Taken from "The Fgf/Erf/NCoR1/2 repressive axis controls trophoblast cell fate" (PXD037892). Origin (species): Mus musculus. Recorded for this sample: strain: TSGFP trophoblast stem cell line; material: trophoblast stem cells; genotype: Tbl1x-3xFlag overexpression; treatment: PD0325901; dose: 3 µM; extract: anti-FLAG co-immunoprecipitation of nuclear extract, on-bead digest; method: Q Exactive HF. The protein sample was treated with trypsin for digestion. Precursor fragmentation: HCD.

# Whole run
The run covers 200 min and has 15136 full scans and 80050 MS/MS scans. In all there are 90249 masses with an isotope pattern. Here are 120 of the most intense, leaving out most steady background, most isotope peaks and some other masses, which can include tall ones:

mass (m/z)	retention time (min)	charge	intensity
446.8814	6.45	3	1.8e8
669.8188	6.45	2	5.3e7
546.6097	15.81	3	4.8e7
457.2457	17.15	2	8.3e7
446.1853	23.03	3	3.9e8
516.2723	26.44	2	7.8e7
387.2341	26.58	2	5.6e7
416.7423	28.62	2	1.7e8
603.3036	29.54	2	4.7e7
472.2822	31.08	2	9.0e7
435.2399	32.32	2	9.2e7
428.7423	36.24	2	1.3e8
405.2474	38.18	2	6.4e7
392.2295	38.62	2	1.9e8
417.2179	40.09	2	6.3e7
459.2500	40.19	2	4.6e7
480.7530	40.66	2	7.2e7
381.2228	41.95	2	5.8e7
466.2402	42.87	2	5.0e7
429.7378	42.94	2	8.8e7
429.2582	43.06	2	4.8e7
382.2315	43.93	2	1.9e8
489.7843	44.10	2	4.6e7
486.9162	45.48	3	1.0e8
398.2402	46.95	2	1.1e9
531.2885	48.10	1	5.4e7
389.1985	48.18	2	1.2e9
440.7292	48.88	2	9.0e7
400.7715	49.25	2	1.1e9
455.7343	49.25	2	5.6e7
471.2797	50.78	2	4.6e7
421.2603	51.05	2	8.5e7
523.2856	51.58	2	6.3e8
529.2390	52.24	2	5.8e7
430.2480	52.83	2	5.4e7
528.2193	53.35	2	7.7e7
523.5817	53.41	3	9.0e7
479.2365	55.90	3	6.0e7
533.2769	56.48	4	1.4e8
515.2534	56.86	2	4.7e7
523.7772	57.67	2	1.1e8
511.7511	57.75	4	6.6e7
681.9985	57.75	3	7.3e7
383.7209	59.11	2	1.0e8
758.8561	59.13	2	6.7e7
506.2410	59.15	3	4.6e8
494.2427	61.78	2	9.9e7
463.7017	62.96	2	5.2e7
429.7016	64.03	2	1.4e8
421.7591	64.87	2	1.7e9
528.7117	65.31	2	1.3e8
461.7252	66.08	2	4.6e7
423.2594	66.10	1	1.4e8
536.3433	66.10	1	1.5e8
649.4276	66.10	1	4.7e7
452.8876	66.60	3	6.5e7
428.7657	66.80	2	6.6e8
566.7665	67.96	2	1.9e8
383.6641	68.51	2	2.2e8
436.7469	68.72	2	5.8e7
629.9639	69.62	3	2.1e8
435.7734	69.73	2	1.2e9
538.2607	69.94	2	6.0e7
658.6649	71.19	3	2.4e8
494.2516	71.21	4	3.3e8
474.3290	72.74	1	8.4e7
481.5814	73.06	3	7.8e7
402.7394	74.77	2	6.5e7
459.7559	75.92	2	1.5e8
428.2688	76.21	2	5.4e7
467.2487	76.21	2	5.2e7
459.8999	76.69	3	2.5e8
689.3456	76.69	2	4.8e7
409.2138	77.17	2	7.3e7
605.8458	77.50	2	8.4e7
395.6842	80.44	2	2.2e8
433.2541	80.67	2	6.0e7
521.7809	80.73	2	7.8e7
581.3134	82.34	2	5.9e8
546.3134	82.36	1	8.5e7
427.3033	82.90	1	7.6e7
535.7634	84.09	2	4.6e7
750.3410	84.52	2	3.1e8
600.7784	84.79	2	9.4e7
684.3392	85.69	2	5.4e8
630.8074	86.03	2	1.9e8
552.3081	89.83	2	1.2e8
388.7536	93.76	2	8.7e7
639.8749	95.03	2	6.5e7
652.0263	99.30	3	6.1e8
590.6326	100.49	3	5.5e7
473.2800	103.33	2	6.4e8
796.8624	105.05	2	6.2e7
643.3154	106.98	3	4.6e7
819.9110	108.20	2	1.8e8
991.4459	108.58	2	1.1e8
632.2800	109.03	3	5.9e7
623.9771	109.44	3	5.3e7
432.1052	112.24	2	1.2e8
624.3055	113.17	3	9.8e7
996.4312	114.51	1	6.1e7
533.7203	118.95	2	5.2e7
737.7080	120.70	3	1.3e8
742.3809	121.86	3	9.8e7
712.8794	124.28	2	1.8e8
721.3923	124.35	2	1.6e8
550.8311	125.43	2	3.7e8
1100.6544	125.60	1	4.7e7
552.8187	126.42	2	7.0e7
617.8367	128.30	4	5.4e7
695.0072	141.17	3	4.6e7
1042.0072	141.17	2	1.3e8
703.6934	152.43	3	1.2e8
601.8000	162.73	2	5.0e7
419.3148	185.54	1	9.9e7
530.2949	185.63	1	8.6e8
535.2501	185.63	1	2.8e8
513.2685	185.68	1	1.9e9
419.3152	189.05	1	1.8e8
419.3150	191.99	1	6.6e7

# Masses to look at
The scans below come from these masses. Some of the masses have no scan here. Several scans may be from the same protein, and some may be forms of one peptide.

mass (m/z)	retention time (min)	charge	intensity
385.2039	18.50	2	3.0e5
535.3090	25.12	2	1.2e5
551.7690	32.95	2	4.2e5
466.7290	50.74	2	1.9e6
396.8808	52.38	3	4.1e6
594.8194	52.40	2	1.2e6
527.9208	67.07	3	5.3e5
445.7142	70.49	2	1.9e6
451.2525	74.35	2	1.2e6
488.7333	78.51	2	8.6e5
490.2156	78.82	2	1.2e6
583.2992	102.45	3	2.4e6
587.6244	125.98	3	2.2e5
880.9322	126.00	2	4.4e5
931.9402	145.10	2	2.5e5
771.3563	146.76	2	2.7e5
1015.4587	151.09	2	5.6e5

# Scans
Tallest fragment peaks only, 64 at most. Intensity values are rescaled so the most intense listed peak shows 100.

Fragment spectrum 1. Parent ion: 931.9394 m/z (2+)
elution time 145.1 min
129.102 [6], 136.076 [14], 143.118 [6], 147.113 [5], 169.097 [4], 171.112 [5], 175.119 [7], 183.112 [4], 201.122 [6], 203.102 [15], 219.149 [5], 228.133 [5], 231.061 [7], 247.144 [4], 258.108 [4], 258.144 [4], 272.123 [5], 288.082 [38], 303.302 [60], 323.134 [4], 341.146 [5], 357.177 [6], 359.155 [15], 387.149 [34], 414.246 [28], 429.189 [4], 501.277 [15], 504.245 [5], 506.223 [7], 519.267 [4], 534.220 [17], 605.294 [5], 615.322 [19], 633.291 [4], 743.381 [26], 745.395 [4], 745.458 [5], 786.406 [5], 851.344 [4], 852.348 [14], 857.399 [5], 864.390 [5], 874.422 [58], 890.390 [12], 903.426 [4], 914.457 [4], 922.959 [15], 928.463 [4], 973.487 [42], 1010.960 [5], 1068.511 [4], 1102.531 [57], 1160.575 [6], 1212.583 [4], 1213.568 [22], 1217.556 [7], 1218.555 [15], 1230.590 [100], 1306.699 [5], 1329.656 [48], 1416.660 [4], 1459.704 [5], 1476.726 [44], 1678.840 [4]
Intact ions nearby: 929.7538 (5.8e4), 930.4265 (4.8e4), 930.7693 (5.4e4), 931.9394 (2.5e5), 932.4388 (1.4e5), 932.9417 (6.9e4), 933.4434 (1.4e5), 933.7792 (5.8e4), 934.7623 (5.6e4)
Fragment ions: 175.119 y1 +R | 414.246 y4 +PAA | 501.277 y5 +S | 615.322 y6 +N | 743.381 y7 +Q | 874.422 y8 +M | 973.487 y9 +V | 1102.531 y10 +E | 1230.590 y11 +Q | 1329.656 y12 +V | 1476.726 y13 +F | 231.061 b2 +DD | 288.082 b3 +G | 387.149 b4 +V | 534.220 b5 +F | 633.291 b6 +V | 890.390 b8 +QE | 857.399 y8-NH3 | 1212.583 y11-H2O | 1213.568 y11-NH3 | 1459.704 y13-NH3 | 359.155 a4 | 506.223 a5 | 605.294 a6 | 169.097 int(PA) | 219.149 int(VF-CO) | 228.133 int(VQ) | 247.144 int(VF) | 258.108 int(QE) | 272.123 int(DGV) | 357.177 int(VQE) | 504.245 int(FVQE)
Leading candidate: DDGVFVQEVMQNSPAAR, secure, 99%
Source protein: AHNAK nucleoprotein (Ahnak, E9Q616)

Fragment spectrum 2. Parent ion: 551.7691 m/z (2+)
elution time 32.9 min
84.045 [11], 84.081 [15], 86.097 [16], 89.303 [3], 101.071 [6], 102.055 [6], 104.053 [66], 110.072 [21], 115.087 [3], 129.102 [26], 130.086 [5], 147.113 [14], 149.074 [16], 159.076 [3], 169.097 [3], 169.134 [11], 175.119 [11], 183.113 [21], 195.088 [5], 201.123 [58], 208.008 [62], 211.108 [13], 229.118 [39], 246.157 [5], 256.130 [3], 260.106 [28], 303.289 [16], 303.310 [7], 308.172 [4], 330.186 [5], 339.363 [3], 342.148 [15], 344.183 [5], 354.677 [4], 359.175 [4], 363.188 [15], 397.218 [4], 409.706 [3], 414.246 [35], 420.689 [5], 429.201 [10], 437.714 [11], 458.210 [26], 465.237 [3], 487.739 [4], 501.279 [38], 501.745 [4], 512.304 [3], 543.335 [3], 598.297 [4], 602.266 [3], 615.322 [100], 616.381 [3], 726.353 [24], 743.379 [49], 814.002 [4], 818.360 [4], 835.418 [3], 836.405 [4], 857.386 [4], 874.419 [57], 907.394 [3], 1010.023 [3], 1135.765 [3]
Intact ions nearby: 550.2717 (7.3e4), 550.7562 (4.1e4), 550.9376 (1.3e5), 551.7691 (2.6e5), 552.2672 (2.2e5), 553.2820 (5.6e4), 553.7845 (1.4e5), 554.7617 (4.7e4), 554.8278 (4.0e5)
Relative to scan 1, the neutral mass is about 760.34 Da lighter. The peaks in common include scan 1's y1, y4, y5, y6, y7 and y8.
Fragment ions: 175.119 y1 +R | 246.157 y2 +A | 414.246 y4 +PA | 501.279 y5 +S | 615.322 y6 +N | 743.379 y7 +Q | 874.419 y8 +M | 437.714 y8++ | 229.118 b2 +EV | 602.266 b5 +MQN | 857.386 b8 +SPA | 397.218 y4-NH3 | 598.297 y6-NH3 | 726.353 y7-NH3 | 363.188 y7-H2O++ | 429.201 y8-NH3++ | 211.108 b2-H2O | 342.148 b3-H2O | 102.055 a1 | 201.123 a2 | 169.097 int(PA) | 256.130 int(SPA) | 260.106 int(MQ) | 359.175 int(VMQ) | 84.045 immonium E-H2O | 101.071 immonium Q | 104.053 immonium M
Leading candidate: EVMQNSPAAR, secure, 99%
Source protein: AHNAK nucleoprotein (Ahnak, E9Q616)

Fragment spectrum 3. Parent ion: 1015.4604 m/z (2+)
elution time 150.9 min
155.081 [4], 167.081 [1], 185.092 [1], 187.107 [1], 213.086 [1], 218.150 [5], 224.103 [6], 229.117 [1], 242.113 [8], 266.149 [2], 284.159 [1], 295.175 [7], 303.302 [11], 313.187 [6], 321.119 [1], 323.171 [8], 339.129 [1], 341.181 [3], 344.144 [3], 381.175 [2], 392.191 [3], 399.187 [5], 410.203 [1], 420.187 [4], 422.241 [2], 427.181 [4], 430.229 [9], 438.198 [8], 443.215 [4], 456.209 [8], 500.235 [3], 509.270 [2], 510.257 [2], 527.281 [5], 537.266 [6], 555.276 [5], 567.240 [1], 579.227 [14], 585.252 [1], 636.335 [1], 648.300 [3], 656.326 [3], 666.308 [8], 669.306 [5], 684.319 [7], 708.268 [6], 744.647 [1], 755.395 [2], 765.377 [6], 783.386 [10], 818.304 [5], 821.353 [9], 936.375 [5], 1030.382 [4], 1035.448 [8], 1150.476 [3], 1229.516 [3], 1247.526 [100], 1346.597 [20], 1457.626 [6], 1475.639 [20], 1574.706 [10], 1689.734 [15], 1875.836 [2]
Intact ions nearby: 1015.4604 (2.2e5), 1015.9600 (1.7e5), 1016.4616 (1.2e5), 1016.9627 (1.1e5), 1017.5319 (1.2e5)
Fragment ions: 218.150 y2 +AK | 430.229 y4 +PD | 579.227 y5 +C(mmts) | 708.268 y6 +E | 821.353 y7 +L | 936.375 y8 +D | 1035.448 y9 +V | 1150.476 y10 +D | 1247.526 y11 +P | 1346.597 y12 +V | 1475.639 y13 +E | 1574.706 y14 +V | 1689.734 y15 +D | 1875.836 y17 +SV | 155.081 b2 +GP | 242.113 b3 +S | 341.181 b4 +V | 456.209 b5 +D | 555.276 b6 +V | 684.319 b7 +E | 783.386 b8 +V | 1229.516 y11-H2O | 1457.626 y13-H2O | 224.103 b3-H2O | 323.171 b4-H2O | 438.198 b5-H2O | 537.266 b6-H2O | 666.308 b7-H2O | 765.377 b8-H2O | 313.187 a4 | 527.281 a6 | 656.326 a7 | 755.395 a8 | 167.081 int(PS-H2O) | 185.092 int(PS) | 187.107 int(SV) | 213.086 int(PD) | 229.117 int(VE) | 266.149 int(PSV-H2O) | 284.159 int(PSV) | 344.144 int(DVE) | 399.187 int(PSVD) | 427.181 int(PDVD) | 443.215 int(VDVE) | 669.306 int(PDVDLE)
Leading candidate: GPSVDVEVPDVDLEC(mmts)PDAK, secure, 99%
Source protein: AHNAK nucleoprotein (Ahnak, E9Q616)

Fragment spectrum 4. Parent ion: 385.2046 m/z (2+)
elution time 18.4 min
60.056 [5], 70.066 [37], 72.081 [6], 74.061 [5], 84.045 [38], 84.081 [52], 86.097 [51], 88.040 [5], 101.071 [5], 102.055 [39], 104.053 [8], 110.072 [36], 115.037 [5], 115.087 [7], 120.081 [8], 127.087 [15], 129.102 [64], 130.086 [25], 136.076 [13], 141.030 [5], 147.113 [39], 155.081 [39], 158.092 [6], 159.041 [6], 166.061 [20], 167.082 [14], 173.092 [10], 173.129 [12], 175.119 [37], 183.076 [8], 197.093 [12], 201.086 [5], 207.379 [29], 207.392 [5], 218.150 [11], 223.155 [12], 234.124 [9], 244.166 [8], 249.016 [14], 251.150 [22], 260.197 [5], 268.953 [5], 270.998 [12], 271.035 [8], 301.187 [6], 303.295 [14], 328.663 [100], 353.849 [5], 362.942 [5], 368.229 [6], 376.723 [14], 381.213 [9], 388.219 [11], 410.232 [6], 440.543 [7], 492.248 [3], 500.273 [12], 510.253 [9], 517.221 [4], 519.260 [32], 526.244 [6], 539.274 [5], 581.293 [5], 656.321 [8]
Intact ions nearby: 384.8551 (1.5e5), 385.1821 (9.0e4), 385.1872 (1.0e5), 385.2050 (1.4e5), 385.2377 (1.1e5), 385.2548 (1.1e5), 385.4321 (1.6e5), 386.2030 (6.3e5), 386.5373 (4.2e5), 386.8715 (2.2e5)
Fragment ions: 147.113 y1 +K | 244.166 y2 +P | 301.187 y3 +G | 388.219 y4 +S | 519.260 y5 +M | 656.321 y6 +H | 328.663 y6++ | 251.150 b2 +IH | 526.244 b5 +MSG | 129.102 y1-H2O | 130.086 y1-NH3 | 223.155 a2 | 70.066 immonium P | 84.081 immonium K-NH3 | 86.097 immonium L/I | 104.053 immonium M | 110.072 immonium H
Leading candidate: IHMSGPK, secure, 99%
Source protein: AHNAK nucleoprotein (Ahnak, E9Q616)

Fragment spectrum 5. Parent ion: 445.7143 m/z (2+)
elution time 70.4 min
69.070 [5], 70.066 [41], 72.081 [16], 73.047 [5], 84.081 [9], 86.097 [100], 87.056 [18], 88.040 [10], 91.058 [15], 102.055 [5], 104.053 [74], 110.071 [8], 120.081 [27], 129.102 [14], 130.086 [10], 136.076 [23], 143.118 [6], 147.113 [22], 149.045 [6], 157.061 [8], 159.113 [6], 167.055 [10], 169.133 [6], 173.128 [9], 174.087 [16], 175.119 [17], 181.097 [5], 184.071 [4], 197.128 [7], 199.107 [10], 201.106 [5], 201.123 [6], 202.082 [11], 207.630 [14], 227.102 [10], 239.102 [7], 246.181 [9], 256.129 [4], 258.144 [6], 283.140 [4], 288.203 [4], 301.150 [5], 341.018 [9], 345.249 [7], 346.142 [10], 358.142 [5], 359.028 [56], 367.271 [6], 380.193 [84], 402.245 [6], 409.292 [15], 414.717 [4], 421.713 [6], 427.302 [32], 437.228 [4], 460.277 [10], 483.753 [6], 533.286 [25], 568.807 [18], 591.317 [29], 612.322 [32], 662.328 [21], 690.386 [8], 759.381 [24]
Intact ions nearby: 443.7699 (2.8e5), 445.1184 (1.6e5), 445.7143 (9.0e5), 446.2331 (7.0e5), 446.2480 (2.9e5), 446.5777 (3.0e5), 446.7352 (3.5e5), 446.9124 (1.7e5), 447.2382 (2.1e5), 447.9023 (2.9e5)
Fragment ions: 175.119 y1 +R | 288.203 y2 +I | 402.245 y3 +N | 533.286 y4 +M | 662.328 y5 +E | 759.381 y6 +P | 380.193 y6++ | 358.142 b3 +MPE | 201.106 a2 | 70.066 immonium P | 86.097 immonium L/I | 87.056 immonium N | 102.055 immonium E | 104.053 immonium M
Leading candidate: MPEMNIR, secure, 99%
Source protein: AHNAK nucleoprotein (Ahnak, E9Q616)

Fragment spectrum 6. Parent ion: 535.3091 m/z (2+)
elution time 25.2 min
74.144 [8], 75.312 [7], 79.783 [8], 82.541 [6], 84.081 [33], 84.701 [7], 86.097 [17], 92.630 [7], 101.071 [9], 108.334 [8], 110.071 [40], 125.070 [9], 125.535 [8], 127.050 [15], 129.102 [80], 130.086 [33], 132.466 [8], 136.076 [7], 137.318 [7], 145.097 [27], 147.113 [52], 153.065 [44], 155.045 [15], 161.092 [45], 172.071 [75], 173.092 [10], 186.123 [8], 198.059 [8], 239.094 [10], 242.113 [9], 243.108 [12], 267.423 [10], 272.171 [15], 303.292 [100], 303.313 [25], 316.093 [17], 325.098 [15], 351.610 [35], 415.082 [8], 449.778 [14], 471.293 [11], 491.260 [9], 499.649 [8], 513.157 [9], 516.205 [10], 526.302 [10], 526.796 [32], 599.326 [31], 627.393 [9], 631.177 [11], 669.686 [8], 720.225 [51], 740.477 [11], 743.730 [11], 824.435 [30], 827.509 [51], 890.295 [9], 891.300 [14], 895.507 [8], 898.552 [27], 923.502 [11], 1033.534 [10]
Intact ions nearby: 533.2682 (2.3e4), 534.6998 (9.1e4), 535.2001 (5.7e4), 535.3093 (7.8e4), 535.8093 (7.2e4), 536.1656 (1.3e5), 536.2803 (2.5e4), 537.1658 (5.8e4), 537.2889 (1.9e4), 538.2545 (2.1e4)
Fragment ions: 147.113 y1 +K | 471.293 y4 +PQV | 627.393 y5 +R | 740.477 y6 +L | 827.509 y7 +S | 898.552 y8 +A | 449.778 y8++ | 172.071 b2 +GN | 243.108 b3 +A | 599.326 b6 +SLR | 824.435 b8 +PQ | 923.502 b9 +V | 129.102 y1-H2O | 130.086 y1-NH3 | 155.045 b2-NH3 | 895.507 a9 | 526.302 precursor-H2O++ | 526.796 precursor-NH3++ | 84.081 immonium K-NH3 | 86.097 immonium L/I | 101.071 immonium Q
Leading candidate: GNASLRPQVK, secure, 99%
Source protein: Zinc finger protein 318 (Znf318, Q99PP2)

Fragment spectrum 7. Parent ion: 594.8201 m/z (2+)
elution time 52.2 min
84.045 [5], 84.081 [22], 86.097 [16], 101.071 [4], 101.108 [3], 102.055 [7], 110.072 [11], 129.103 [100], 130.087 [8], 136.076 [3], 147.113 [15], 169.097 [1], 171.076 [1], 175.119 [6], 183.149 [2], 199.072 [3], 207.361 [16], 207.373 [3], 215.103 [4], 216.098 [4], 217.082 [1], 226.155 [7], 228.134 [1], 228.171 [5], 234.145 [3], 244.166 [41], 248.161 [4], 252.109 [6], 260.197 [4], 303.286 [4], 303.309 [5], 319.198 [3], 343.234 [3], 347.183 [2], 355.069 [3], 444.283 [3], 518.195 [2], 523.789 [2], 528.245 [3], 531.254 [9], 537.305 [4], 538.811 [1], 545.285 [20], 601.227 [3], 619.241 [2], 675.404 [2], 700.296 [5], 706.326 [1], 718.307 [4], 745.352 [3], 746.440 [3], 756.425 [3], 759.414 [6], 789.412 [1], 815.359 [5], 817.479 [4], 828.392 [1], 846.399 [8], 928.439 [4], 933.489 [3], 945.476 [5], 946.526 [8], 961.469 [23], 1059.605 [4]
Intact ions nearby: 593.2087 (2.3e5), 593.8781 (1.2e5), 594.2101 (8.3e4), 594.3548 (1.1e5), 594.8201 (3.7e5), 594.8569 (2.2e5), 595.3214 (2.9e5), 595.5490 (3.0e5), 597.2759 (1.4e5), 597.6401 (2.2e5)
Fragment ions: 147.113 y1 +K | 244.166 y2 +P | 343.234 y3 +V | 444.283 y4 +T | 789.412 y7 +MDV | 961.469 y9 +GD | 545.285 y10++ +K | 228.171 b2 +VK | 531.254 b5 +GDM | 745.352 b7 +DV | 846.399 b8 +T | 945.476 b9 +V | 129.103 y1-H2O | 130.087 y1-NH3 | 226.155 y2-H2O | 828.392 b8-H2O | 928.439 b9-NH3 | 84.081 immonium K-NH3 | 101.108 immonium K
Leading candidate: VKGDMDVTVPK, secure, 99%
Source protein: AHNAK nucleoprotein (Ahnak, E9Q616)

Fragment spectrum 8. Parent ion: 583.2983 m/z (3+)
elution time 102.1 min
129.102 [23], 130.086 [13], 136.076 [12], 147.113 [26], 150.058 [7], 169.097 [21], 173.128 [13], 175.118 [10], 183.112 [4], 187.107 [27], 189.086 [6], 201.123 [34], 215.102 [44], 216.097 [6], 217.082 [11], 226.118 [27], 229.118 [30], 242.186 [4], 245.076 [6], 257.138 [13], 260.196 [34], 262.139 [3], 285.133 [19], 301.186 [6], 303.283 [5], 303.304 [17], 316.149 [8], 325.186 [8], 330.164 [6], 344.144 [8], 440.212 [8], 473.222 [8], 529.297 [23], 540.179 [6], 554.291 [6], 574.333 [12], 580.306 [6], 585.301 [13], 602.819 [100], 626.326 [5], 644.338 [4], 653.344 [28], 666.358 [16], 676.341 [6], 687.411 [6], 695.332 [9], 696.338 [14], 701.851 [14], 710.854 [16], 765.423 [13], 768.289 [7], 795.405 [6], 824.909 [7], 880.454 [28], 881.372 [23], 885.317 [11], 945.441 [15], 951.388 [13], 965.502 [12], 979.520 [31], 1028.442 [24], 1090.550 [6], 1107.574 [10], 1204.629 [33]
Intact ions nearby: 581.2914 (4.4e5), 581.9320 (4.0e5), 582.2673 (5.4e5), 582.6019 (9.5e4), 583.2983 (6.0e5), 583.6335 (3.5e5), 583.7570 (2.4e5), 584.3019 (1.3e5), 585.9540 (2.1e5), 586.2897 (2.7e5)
Fragment ions: 147.113 y1 +K | 260.196 y2 +L | 529.297 y5 +GPD | 666.358 y6 +H | 765.423 y7 +V | 880.454 y8 +D | 979.520 y9 +V | 1107.574 y10 +Q | 554.291 y10++ | 1204.629 y11 +P | 602.819 y11++ | 653.344 y12++ +T | 710.854 y13++ +D | 824.909 y15++ +DI | 215.102 b2 +VD | 129.102 y1-H2O | 130.086 y1-NH3 | 242.186 y2-H2O | 1090.550 y10-NH3 | 644.338 y12-H2O++ | 701.851 y13-H2O++ | 187.107 a2 | 189.086 int(DT-CO) | 201.123 int(DI-CO) | 217.082 int(DT) | 226.118 int(PQ) | 229.118 int(DI) | 325.186 int(PQV) | 330.164 int(IDT) | 344.144 int(DID) | 440.212 int(PQVD) | 676.341 int(PQVDVH)
Leading candidate: VDIDTPQVDVHGPDLK, secure, 99%
Source protein: AHNAK nucleoprotein (Ahnak, E9Q616)
Apparently also in the isolation window: HFILDEC(mmts)DK (2+, m/z 583.25): 262.139 y2 | 285.133 b2 | 540.179 y4 | 626.326 b5 | 768.289 y6 | 881.372 y7 | 1028.442 y8

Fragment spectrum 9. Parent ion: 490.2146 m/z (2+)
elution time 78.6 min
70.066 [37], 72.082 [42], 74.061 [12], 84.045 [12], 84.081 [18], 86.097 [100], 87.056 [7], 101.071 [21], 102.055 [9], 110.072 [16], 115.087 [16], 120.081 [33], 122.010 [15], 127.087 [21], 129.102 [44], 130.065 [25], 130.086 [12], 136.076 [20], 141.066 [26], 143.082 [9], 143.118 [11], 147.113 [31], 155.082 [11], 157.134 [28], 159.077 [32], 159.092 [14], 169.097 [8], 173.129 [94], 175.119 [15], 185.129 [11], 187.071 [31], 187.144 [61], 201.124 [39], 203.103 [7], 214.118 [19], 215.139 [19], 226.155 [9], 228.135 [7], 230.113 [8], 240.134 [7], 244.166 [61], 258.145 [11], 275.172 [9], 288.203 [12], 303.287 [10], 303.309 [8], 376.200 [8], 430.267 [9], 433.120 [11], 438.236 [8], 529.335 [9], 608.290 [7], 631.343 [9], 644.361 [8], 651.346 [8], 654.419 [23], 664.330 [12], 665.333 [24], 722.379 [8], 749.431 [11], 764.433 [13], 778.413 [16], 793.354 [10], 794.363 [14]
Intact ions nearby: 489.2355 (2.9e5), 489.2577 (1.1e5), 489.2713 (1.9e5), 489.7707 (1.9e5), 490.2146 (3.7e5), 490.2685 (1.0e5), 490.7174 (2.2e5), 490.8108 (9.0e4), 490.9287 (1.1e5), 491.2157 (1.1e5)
Fragment ions: 147.113 y1 +K | 244.166 y2 +P | 430.267 y4 +SV | 529.335 y5 +V | 644.361 y6 +D | 793.354 y7 +C(mmts) | 187.071 b2 +AD | 129.102 y1-H2O | 130.086 y1-NH3 | 226.155 y2-H2O | 159.077 a2 | 70.066 immonium P | 72.082 immonium V | 84.081 immonium K-NH3
Leading candidate: ADC(mmts)DVSVPK, secure, 99%
Source protein: AHNAK nucleoprotein (Ahnak, E9Q616)

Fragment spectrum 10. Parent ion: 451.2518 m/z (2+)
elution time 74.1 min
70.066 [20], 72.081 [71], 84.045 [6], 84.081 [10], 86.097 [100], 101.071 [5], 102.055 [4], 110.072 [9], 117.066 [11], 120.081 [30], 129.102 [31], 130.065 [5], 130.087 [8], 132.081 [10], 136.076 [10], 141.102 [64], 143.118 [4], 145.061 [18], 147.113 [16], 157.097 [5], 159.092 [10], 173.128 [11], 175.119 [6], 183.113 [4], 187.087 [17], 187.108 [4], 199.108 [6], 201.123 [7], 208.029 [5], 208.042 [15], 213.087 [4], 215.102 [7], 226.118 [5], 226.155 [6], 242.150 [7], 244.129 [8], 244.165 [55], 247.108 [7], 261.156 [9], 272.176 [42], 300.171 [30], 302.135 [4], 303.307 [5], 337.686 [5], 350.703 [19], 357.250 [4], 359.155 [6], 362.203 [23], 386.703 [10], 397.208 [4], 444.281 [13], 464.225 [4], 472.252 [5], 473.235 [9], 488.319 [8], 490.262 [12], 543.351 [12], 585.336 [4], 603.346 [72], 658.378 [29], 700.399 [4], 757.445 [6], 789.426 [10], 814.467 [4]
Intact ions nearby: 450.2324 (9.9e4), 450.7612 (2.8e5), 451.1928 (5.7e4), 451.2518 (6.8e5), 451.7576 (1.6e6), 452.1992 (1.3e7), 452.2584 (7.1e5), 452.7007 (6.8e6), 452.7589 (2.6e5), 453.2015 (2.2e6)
Fragment ions: 147.113 y1 +K | 244.165 y2 +P | 357.250 y3 +L | 444.281 y4 +S | 543.351 y5 +V | 272.176 y5++ | 658.378 y6 +D | 757.445 y7 +V | 814.467 y8 +G | 145.061 b2 +SG | 244.129 b3 +V | 359.155 b4 +D | 129.102 y1-H2O | 130.087 y1-NH3 | 226.155 y2-H2O | 226.118 b3-H2O | 117.066 a2 | 157.097 int(GV) | 173.128 int(SL-CO) | 183.113 int(SL-H2O) | 187.108 int(VS) | 201.123 int(SL) | 215.102 int(VD) | 302.135 int(DVS) | 70.066 immonium P | 72.081 immonium V | 84.081 immonium K-NH3 | 86.097 immonium L/I
Leading candidate: SGVDVSLPK, secure, 99%
Source protein: AHNAK nucleoprotein (Ahnak, E9Q616)

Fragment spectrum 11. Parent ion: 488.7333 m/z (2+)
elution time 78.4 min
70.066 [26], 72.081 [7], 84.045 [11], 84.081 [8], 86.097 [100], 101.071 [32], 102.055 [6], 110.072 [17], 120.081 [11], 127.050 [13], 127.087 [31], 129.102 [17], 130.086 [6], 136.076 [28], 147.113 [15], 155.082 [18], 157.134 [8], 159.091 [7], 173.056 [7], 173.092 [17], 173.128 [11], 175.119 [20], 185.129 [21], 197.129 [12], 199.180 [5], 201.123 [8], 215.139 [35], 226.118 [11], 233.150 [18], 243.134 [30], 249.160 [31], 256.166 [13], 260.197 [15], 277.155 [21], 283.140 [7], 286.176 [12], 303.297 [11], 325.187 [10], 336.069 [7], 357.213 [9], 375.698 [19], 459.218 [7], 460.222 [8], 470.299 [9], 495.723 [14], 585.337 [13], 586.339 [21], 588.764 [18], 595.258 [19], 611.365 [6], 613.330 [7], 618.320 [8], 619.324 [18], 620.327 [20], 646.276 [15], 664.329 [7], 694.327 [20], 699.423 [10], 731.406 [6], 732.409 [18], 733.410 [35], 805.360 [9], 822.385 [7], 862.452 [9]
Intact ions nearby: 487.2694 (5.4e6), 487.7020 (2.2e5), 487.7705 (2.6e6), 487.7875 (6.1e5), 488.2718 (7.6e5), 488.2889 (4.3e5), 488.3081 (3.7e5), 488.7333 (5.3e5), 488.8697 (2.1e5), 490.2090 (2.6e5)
Fragment ions: 147.113 y1 +K | 260.197 y2 +L | 595.258 y5 +C(mmts)GE | 694.327 y6 +V | 822.385 y7 +Q | 460.222 y8++ +P | 155.082 b2 +GP | 283.140 b3 +Q | 129.102 y1-H2O | 130.086 y1-NH3 | 805.360 y7-NH3 | 127.087 a2 | 325.187 int(PQV) | 336.069 int(C(mmts)GE) | 70.066 immonium P | 72.081 immonium V | 84.045 immonium E-H2O | 84.081 immonium K-NH3 | 86.097 immonium L/I | 101.071 immonium Q | 102.055 immonium E
Leading candidate: GPQVC(mmts)GELK, secure, 99%
Source protein: AHNAK nucleoprotein (Ahnak, E9Q616)

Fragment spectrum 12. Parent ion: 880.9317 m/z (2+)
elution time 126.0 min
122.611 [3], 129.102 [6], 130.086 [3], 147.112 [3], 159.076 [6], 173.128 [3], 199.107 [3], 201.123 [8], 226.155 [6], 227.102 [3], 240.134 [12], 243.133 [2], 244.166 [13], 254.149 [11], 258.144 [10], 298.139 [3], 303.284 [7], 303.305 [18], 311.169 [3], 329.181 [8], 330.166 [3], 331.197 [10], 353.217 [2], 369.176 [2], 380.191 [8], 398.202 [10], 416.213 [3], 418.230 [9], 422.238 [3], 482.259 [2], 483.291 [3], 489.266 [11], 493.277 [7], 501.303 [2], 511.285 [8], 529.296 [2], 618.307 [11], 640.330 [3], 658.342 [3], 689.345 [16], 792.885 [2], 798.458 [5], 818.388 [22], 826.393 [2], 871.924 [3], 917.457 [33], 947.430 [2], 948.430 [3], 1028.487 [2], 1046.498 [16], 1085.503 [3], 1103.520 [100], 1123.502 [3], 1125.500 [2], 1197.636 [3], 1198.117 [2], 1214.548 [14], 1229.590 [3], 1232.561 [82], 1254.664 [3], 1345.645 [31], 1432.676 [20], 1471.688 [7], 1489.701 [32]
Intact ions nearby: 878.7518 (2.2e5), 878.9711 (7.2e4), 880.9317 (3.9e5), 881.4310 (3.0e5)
Fragment ions: 147.112 y1 +K | 244.166 y2 +P | 331.197 y3 +S | 418.230 y4 +S | 489.266 y5 +A | 618.307 y6 +E | 689.345 y7 +A | 818.388 y8 +E | 917.457 y9 +V | 1046.498 y10 +E | 1103.520 y11 +G | 1232.561 y12 +E | 1345.645 y13 +L | 1432.676 y14 +S | 1489.701 y15 +G | 159.076 b2 +AS | 329.181 b4 +LG | 416.213 b5 +S | 529.296 b6 +L | 658.342 b7 +E | 129.102 y1-H2O | 130.086 y1-NH3 | 226.155 y2-H2O | 1028.487 y10-H2O | 1085.503 y11-H2O | 1214.548 y12-H2O | 1471.688 y15-H2O | 792.885 y16-H2O++ | 254.149 b3-H2O | 311.169 b4-H2O | 398.202 b5-H2O | 511.285 b6-H2O | 640.330 b7-H2O | 826.393 b9-H2O | 501.303 a6 | 871.924 precursor-H2O++ | 173.128 int(SL-CO) | 201.123 int(SL) | 240.134 int(SLG-H2O) | 243.133 int(LE) | 258.144 int(SLG) | 330.166 int(SLE)
Leading candidate: ASLGSLEGEVEAEASSPK, secure, 99%
Source protein: AHNAK nucleoprotein (Ahnak, E9Q616)

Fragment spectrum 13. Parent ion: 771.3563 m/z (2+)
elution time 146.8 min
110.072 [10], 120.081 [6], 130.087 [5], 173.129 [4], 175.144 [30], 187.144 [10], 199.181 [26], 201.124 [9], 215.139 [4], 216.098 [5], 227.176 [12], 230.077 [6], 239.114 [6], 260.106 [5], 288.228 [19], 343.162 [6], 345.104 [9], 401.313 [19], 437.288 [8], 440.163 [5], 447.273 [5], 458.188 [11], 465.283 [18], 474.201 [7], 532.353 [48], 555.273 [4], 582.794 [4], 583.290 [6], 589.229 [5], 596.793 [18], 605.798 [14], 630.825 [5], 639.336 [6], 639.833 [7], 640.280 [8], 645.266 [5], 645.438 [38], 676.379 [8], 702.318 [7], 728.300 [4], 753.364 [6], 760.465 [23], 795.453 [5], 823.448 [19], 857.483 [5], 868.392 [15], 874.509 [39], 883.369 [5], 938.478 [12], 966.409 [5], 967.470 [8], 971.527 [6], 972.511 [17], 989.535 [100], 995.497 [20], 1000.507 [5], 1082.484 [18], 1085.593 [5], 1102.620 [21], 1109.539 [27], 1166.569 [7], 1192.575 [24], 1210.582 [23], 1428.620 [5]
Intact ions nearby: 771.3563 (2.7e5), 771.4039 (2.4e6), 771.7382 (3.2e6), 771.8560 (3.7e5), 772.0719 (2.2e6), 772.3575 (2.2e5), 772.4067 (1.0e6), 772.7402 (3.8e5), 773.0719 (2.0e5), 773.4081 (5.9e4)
Fragment ions: 440.163 y4 | 640.280 y6 +SL | 753.364 y7 +L | 868.392 y8 +D | 1082.484 y10 +DV | 1428.620 y13 +SMQ | 201.124 b2 +IS | 130.087 y1-NH3 | 173.129 a2
Leading candidate: ISMQDVDLSLGSC(mmts)K, probable, 90%
Source protein: AHNAK nucleoprotein (Ahnak, E9Q616)

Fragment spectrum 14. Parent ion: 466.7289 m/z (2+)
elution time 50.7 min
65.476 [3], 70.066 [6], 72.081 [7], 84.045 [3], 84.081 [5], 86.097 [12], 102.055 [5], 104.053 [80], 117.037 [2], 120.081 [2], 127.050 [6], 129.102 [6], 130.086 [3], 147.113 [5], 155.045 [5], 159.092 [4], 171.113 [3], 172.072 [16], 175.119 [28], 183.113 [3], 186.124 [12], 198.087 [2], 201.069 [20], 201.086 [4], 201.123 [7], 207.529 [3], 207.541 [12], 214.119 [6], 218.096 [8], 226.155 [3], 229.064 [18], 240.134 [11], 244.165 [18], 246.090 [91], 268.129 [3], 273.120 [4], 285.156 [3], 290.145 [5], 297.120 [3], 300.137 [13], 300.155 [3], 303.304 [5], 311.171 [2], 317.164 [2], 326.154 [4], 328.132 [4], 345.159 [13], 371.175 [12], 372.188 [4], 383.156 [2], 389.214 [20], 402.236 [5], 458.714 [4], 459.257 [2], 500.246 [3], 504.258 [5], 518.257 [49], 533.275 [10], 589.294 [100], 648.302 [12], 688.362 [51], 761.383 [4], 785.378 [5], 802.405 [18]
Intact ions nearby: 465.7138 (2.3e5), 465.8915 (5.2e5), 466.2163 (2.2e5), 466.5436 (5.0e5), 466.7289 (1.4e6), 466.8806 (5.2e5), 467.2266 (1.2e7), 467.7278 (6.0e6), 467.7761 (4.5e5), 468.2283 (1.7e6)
Fragment ions: 147.113 y1 +K | 244.165 y2 +P | 402.236 y4 +SA | 533.275 y5 +M | 648.302 y6 +D | 761.383 y7 +L | 172.072 b2 +GN | 285.156 b3 +L | 129.102 y1-H2O | 130.086 y1-NH3 | 226.155 y2-H2O | 372.188 y7-H2O++ | 155.045 b2-NH3 | 268.129 b3-NH3 | 383.156 b4-NH3 | 70.066 immonium P | 84.081 immonium K-NH3 | 86.097 immonium L/I | 104.053 immonium M
Leading candidate: GNLDMSAPK, secure, 99%
Source protein: AHNAK nucleoprotein (Ahnak, E9Q616)

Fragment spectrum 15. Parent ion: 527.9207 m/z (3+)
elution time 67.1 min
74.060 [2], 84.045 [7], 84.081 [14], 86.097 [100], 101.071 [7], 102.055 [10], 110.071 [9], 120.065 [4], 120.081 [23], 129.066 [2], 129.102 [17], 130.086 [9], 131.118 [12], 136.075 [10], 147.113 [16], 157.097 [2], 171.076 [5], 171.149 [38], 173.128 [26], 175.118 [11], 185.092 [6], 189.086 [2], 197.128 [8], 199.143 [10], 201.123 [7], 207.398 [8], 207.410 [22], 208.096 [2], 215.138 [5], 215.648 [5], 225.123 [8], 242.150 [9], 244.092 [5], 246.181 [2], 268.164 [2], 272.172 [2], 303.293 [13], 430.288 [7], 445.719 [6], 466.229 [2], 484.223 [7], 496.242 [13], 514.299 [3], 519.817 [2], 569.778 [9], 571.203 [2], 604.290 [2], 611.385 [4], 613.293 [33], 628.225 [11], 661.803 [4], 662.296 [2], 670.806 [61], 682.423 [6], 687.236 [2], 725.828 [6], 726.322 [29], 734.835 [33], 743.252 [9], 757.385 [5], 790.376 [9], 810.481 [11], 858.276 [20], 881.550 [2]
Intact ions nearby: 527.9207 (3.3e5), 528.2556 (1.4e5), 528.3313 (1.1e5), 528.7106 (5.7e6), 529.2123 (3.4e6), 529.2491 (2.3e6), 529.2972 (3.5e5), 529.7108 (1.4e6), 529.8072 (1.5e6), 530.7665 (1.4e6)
Fragment ions: 175.118 y1 +R | 430.288 y3 +RV | 215.648 y3++ | 445.719 y7++ | 496.242 y8++ +T | 569.778 y9++ +F | 613.293 y10++ +S | 670.806 y11++ +D | 734.835 y12++ +Q | 242.150 b2 +IQ | 604.290 y10-H2O++ | 661.803 y11-H2O++ | 662.296 y11-NH3++ | 725.828 y12-H2O++ | 726.322 y12-NH3++ | 225.123 b2-NH3 | 171.076 int(TS-H2O) | 189.086 int(TS) | 244.092 int(QD) | 74.060 immonium T | 84.045 immonium E-H2O | 86.097 immonium L/I | 101.071 immonium Q | 102.055 immonium E | 120.081 immonium F
Leading candidate: IQDSFTSEEDRVR, secure, 99%
Source protein: Partitioning defective 3 homolog (Pard3, Q99NH2)

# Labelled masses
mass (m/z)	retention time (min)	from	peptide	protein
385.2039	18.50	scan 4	IHMSGPK	Ahnak
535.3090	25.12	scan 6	GNASLRPQVK	Znf318
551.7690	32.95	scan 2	EVMQNSPAAR	Ahnak
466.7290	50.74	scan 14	GNLDMSAPK	Ahnak
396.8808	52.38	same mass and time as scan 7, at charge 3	VKGDMDVTVPK	Ahnak
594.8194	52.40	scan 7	VKGDMDVTVPK	Ahnak
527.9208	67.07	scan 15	IQDSFTSEEDRVR	Pard3
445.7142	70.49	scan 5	MPEMNIR	Ahnak
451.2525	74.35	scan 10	SGVDVSLPK	Ahnak
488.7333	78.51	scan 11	GPQVC(mmts)GELK	Ahnak
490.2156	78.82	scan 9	ADC(mmts)DVSVPK	Ahnak
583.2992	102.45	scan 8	VDIDTPQVDVHGPDLK	Ahnak
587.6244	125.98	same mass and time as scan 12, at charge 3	ASLGSLEGEVEAEASSPK	Ahnak
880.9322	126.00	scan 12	ASLGSLEGEVEAEASSPK	Ahnak
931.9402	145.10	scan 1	DDGVFVQEVMQNSPAAR	Ahnak
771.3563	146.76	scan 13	ISMQDVDLSLGSC(mmts)K	Ahnak
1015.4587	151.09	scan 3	GPSVDVEVPDVDLEC(mmts)PDAK	Ahnak

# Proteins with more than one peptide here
- Scans 1, 2, 3, 4, 5, 7, 8, 9, 10, 11, 12, 13 and 14: 13 peptides of AHNAK nucleoprotein (Ahnak, E9Q616). These scans cover residues 30-46, 506-519, 732-747, 807-813, 1082-1090, 1208-1218, 1588-1596, 1714-1722, 1998-2016, 4808-4814, 5206-5214 and 5521-5538 of its 5656 residues.